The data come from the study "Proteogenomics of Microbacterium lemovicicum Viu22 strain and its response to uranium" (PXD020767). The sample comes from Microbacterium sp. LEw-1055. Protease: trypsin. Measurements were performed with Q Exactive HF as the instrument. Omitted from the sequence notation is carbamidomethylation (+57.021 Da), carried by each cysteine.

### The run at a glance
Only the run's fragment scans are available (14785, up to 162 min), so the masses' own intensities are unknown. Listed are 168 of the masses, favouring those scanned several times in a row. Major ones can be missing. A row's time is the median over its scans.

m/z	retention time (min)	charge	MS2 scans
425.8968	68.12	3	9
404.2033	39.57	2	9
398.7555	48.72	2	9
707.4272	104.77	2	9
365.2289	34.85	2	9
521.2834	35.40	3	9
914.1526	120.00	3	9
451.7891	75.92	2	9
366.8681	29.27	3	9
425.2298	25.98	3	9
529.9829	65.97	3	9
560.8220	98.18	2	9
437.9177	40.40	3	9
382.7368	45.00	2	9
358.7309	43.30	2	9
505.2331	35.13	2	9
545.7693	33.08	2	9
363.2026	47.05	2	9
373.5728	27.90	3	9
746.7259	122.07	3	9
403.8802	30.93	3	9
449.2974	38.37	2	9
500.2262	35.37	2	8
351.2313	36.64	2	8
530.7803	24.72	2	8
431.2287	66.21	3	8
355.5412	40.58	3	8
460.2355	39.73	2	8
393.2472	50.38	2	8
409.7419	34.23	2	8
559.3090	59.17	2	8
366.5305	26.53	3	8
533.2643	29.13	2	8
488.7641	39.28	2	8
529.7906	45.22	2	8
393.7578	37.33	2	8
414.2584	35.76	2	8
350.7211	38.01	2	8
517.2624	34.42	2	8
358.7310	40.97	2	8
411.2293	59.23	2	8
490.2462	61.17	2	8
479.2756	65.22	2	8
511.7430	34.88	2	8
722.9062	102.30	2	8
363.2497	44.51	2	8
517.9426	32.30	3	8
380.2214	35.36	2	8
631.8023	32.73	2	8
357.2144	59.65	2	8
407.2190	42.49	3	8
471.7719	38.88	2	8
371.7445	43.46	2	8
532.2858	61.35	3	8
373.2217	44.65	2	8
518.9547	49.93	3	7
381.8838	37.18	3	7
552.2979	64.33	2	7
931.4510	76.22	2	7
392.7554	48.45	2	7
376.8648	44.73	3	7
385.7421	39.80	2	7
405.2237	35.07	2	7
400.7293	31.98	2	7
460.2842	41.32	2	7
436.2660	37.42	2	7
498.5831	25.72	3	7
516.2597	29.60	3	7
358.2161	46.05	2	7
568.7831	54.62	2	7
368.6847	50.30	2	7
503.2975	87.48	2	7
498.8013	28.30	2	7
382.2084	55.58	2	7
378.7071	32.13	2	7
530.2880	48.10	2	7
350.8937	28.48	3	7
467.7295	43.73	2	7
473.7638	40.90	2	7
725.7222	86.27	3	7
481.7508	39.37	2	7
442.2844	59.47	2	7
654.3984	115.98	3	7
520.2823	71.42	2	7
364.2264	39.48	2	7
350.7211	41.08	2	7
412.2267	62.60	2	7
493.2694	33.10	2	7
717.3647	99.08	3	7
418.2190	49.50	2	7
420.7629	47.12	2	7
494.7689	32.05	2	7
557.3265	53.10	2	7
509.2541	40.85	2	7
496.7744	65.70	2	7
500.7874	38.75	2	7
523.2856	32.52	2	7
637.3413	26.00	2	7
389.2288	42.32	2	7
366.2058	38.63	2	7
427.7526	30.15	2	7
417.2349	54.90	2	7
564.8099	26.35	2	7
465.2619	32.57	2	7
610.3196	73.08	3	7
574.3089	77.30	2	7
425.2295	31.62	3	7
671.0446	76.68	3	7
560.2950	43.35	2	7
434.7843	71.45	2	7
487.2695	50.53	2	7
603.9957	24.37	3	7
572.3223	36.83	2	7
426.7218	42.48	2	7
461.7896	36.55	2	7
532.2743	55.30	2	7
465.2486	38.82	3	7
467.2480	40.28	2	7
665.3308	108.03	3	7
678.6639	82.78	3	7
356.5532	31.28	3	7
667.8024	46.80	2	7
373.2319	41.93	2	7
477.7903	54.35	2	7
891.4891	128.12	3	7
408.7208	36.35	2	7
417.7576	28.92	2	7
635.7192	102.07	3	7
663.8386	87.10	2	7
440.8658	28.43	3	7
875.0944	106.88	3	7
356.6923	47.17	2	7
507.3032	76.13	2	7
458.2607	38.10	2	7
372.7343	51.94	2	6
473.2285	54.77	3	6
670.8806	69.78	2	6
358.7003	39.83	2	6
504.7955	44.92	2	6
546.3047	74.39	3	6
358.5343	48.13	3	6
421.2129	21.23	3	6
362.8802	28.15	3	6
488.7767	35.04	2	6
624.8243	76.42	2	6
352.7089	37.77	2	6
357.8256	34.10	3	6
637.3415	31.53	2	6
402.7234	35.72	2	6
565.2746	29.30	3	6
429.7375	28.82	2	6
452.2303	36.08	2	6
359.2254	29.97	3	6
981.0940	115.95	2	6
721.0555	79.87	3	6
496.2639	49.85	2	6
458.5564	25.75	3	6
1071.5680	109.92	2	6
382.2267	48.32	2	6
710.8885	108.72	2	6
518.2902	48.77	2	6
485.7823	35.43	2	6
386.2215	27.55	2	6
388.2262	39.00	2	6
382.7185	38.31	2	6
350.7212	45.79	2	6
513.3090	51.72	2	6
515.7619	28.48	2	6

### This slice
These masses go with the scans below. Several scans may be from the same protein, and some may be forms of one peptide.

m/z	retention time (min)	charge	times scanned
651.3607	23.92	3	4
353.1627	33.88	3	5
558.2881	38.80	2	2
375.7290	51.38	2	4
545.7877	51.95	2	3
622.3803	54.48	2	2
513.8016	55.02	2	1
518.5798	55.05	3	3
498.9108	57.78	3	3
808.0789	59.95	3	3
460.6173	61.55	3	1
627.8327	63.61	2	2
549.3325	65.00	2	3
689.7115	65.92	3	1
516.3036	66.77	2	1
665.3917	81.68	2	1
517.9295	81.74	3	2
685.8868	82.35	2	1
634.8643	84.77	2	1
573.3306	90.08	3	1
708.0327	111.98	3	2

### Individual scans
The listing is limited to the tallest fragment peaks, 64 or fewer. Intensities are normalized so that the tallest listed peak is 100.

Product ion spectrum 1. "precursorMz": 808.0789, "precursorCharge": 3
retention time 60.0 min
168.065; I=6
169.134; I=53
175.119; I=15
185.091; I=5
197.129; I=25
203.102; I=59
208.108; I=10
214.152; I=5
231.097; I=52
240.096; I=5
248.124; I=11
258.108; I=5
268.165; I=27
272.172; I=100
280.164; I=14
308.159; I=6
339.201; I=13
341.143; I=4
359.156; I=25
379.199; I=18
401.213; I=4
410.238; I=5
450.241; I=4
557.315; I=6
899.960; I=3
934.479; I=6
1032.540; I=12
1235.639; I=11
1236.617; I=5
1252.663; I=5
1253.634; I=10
Peaks accounted for: no assignments
Best match: none found

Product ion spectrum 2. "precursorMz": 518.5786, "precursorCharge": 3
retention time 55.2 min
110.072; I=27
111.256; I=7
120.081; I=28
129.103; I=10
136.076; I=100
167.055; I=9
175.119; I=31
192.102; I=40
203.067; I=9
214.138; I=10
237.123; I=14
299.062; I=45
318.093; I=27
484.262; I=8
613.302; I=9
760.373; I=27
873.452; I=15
Peaks accounted for: y1+ at 175.119, y4+ at 484.262, y5+ at 613.302, y6+ at 760.373, y7+ at 873.452, a2+ at 237.123, SD internal at 203.067, SDD internal at 318.093, immonium H at 110.072, immonium F at 120.081, immonium Y at 136.076
Best match: YTSDDVLFETHAR 0.90

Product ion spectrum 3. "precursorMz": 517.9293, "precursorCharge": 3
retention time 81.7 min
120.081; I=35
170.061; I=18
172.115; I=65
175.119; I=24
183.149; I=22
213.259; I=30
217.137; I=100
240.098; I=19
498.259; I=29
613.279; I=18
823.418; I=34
Peaks accounted for: y1+ at 175.119, y3+ at 498.259, y4+ at 613.279, y6+ at 823.418, a2+ at 217.137
Best match: MLQQLDPLDHWR 0.90

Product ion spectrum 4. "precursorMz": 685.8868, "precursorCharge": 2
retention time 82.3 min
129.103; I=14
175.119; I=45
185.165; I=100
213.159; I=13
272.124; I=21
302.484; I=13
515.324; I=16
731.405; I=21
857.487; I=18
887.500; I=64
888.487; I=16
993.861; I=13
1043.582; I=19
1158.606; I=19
Peaks accounted for: y1+ at 175.119, y5+ at 515.324, y7+ at 731.405, y9+ at 887.500, y11+ at 1043.582, y12+ at 1158.606, b2+ at 213.159, a2+ at 185.165, VDG internal at 272.124
Best match: LVDGVGVTDVLAGR 0.90

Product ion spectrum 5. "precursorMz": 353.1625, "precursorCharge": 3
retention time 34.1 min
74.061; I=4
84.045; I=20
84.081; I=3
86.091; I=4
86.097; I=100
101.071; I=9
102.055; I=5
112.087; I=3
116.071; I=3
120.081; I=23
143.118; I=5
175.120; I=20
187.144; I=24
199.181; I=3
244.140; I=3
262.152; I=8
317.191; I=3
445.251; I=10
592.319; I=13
Peaks accounted for: no assignments
Best match: no reliable match

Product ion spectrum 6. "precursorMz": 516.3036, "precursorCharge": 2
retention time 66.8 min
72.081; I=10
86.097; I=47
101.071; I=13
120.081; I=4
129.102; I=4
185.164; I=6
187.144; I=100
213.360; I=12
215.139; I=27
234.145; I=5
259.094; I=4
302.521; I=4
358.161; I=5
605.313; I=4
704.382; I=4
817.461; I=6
Peaks accounted for: y2+ at 234.145, y5+ at 605.313, y6+ at 704.382, y7+ at 817.461, b2+ at 215.139, y1-H2O+ at 129.102, a2+ at 187.144, EE internal at 259.094, VEE internal at 358.161, immonium V at 72.081, immonium L/I at 86.097
Best match: TLIVEELSK 0.99

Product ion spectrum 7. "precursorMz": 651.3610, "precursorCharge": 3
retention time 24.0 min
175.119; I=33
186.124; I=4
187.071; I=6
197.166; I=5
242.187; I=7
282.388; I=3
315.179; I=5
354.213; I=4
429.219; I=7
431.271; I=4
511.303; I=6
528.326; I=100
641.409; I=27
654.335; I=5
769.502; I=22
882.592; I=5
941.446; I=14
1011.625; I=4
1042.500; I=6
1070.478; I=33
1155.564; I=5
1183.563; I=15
Peaks accounted for: no assignments
Best match: unidentified

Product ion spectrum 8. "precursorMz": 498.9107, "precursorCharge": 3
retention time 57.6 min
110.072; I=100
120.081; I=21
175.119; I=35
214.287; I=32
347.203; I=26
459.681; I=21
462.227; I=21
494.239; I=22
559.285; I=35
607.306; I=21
Peaks accounted for: y1+ at 175.119, y3+ at 347.203, y4+ at 462.227, y5+ at 559.285, b5+ at 494.239, immonium H at 110.072
Best match: GAHDLLDVDPDATR 0.90

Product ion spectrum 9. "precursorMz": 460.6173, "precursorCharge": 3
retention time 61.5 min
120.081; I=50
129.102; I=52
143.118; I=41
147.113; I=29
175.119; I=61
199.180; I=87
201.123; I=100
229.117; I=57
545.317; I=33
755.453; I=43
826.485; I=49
Peaks accounted for: y1+ at 175.119, y5+ at 545.317, y7+ at 755.453, y8+ at 826.485, a2+ at 199.180, ID-CO internal at 201.123, ID internal at 229.117
Best match: IIDLVAPIGKGQR 0.90

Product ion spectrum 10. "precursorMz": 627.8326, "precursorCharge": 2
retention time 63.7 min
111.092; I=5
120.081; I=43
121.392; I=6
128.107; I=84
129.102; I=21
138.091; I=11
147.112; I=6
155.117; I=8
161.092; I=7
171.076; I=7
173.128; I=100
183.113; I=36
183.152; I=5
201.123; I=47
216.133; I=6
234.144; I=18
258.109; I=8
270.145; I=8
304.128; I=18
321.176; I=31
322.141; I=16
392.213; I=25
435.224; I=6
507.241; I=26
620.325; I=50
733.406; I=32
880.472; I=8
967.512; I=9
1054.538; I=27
Peaks accounted for: y1+ at 147.112, y2+ at 234.144, y3+ at 321.176, y4+ at 392.213, y5+ at 507.241, y6+ at 620.325, y7+ at 733.406, y8+ at 880.472, y9+ at 967.512, y10+ at 1054.538, b2+ at 201.123, y1-H2O+ at 129.102, y2-H2O+ at 216.133, b2-H2O+ at 183.113, b3-H2O+ at 270.145, a2+ at 173.128, SSF-H2O internal at 304.128, SSF internal at 322.141, SSFI internal at 435.224, immonium F at 120.081
Best match: VTSSFILDASSK 0.99

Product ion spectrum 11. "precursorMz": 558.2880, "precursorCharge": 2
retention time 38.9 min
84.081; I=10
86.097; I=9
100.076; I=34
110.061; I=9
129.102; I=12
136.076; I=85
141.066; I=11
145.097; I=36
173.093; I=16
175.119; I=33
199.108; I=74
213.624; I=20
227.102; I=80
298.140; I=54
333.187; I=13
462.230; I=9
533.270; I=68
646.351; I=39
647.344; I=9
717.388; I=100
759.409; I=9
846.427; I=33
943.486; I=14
Peaks accounted for: y1+ at 175.119, y3+ at 333.187, y4+ at 462.230, y5+ at 533.270, y6+ at 646.351, y7+ at 717.388, y8+ at 846.427, y9+ at 943.486, b2+ at 173.093, a2+ at 145.097, TP internal at 199.108, PE internal at 227.102, PEA internal at 298.140, immonium L/I at 86.097
Best match: ATPEALAESAR 0.99

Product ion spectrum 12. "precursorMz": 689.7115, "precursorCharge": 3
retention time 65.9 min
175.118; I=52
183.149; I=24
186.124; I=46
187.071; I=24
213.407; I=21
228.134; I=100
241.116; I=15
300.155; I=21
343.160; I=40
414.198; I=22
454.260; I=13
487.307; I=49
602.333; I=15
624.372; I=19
Peaks accounted for: y1+ at 175.118, y4+ at 487.307, y5+ at 602.333, b2+ at 187.071, b3+ at 300.155, b4+ at 414.198, DLN internal at 343.160, PLKDAV internal at 624.372
Best match: ADLNVPLKDAVITDDGRVR 0.90

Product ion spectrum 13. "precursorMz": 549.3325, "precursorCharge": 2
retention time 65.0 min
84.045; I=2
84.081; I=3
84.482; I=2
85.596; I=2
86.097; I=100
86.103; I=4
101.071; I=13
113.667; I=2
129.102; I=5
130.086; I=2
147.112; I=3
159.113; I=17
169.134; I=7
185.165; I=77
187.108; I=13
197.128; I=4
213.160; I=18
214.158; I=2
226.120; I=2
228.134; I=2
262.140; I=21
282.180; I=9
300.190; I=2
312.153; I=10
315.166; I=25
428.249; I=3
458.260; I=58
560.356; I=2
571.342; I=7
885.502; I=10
Peaks accounted for: y1+ at 147.112, y2+ at 262.140, y4+ at 458.260, y5+ at 571.342, y8+ at 885.502, b2+ at 213.160, b3+ at 300.190, y1-H2O+ at 129.102, y1-NH3+ at 130.086, b3-H2O+ at 282.180, a2+ at 185.165, SV-CO internal at 159.113, PV-CO internal at 169.134, SV internal at 187.108, PV internal at 197.128, VQ internal at 228.134, PVD internal at 312.153, SVQ internal at 315.166, ISVQ internal at 428.249, immonium Q-NH3 at 84.045, immonium K-NH3 at 84.081, immonium L/I at 86.097, immonium Q at 101.071
Best match: VISVQIPVDK 0.99

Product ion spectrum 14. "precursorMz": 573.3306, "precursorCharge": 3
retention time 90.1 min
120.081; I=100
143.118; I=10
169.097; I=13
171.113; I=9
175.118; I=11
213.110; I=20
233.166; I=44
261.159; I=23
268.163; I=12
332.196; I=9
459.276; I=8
Peaks accounted for: no assignments
Best match: not identified

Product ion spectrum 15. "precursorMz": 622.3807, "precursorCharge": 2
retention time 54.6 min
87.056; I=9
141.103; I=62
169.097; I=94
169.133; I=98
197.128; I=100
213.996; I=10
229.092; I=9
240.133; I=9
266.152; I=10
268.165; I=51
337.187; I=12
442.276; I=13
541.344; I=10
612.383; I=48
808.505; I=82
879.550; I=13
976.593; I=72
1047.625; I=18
Peaks accounted for: y4+ at 442.276, y5+ at 541.344, y6+ at 612.383, y8+ at 808.505, y10+ at 976.593, y11+ at 1047.625, b2+ at 197.128, b3+ at 268.165, a2+ at 169.133, PA-CO internal at 141.103, PA internal at 169.097, APA internal at 240.133, PAP internal at 266.152, PAPA internal at 337.187
Best match: VPAPAPVAVAPVR 0.99

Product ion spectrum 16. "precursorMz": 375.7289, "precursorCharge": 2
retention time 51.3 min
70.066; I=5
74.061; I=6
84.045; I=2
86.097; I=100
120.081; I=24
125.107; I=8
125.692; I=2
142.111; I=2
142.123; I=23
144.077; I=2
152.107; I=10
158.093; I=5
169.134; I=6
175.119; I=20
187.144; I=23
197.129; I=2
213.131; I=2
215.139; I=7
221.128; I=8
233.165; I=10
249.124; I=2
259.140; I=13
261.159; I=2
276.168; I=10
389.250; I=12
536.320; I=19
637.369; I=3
Peaks accounted for: no assignments
Best match: unknown

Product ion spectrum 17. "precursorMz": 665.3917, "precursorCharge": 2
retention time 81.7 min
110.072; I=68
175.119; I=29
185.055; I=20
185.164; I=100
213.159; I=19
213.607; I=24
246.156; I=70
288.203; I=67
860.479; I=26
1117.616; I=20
Peaks accounted for: y1+ at 175.119, y2+ at 288.203, y8+ at 860.479, y11+ at 1117.616, b2+ at 213.159, a2+ at 185.164
Best match: LVSGITLATADLR 0.90

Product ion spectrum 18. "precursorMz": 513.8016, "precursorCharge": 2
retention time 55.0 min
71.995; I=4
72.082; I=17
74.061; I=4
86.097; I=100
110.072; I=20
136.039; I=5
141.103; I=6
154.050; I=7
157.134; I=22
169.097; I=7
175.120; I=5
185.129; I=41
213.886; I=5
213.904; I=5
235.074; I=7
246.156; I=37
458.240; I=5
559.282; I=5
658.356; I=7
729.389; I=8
Peaks accounted for: y1+ at 175.120, y2+ at 246.156, y4+ at 458.240, y5+ at 559.282, y6+ at 658.356, y7+ at 729.389, b2+ at 185.129, a2+ at 157.134, immonium V at 72.082, immonium T at 74.061, immonium L/I at 86.097
Best match: LALAVTPDAR 0.99

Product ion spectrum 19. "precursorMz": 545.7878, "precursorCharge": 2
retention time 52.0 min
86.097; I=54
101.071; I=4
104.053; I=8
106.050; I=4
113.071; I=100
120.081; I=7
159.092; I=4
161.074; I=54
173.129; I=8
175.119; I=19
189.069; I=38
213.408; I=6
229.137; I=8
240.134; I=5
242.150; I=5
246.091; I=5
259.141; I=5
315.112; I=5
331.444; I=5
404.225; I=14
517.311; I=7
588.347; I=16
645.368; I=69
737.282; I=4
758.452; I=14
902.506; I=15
Peaks accounted for: y1+ at 175.119, y3+ at 404.225, y4+ at 517.311, y5+ at 588.347, y6+ at 645.368, y7+ at 758.452, y9+ at 902.506, b2+ at 189.069, b3+ at 246.091, y2-NH3+ at 259.141, b4-H2O+ at 315.112, a2+ at 161.074, LQ internal at 242.150, immonium L/I at 86.097, immonium Q at 101.071, immonium M at 104.053
Best match: GMGSLGALQTR 0.99

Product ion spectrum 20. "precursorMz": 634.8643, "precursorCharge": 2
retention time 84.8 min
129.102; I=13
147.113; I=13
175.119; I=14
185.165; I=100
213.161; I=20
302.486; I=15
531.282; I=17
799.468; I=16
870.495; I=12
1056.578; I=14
Peaks accounted for: y1+ at 175.119, y7+ at 799.468, y8+ at 870.495, y10+ at 1056.578, b2+ at 213.161, a2+ at 185.165
Best match: VLADAPLSDLVR 0.90

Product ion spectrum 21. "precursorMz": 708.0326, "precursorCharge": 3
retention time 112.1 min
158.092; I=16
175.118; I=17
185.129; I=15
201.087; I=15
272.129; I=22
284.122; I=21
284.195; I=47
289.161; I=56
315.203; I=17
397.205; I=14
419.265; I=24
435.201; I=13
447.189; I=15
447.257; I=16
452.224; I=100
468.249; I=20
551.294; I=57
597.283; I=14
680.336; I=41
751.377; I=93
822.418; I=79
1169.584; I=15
Peaks accounted for: y1+ at 175.118, y3+ at 289.161, y4+ at 452.224, y5+ at 551.294, y6+ at 680.336, y7+ at 751.377, y8+ at 822.418, y9++ at 468.249, b3+ at 284.195, b4+ at 447.257, y1-NH3+ at 158.092, y4-NH3+ at 435.201, b12-H2O+ at 1169.584, a4+ at 419.265, LA internal at 185.129, AE internal at 201.087, PAD internal at 284.122, PADL internal at 397.205, YPAD internal at 447.189, PADLAE internal at 597.283
Best match: LGLYPADLAEGSIAAEVYGGR 0.99

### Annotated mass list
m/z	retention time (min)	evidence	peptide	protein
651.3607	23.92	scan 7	no label	-
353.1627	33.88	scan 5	no label	-
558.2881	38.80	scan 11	ATPEALAESAR	-
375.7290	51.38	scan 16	no label	-
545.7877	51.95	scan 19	GMGSLGALQTR	guaB
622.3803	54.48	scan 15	VPAPAPVAVAPVR	-
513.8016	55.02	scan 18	LALAVTPDAR	-
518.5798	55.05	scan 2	YTSDDVLFETHAR	-
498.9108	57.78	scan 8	GAHDLLDVDPDATR	-
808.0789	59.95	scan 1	no label	-
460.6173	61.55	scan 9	IIDLVAPIGKGQR	rho
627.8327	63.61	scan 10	VTSSFILDASSK	-
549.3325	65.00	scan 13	VISVQIPVDK	pnp
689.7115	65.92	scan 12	ADLNVPLKDAVITDDGRVR	-
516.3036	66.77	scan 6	TLIVEELSK	-
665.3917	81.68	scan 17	LVSGITLATADLR	-
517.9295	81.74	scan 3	MLQQLDPLDHWR	-
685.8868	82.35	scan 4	LVDGVGVTDVLAGR	-
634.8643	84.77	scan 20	VLADAPLSDLVR	-
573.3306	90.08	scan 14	no label	-
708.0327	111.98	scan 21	LGLYPADLAEGSIAAEVYGGR	-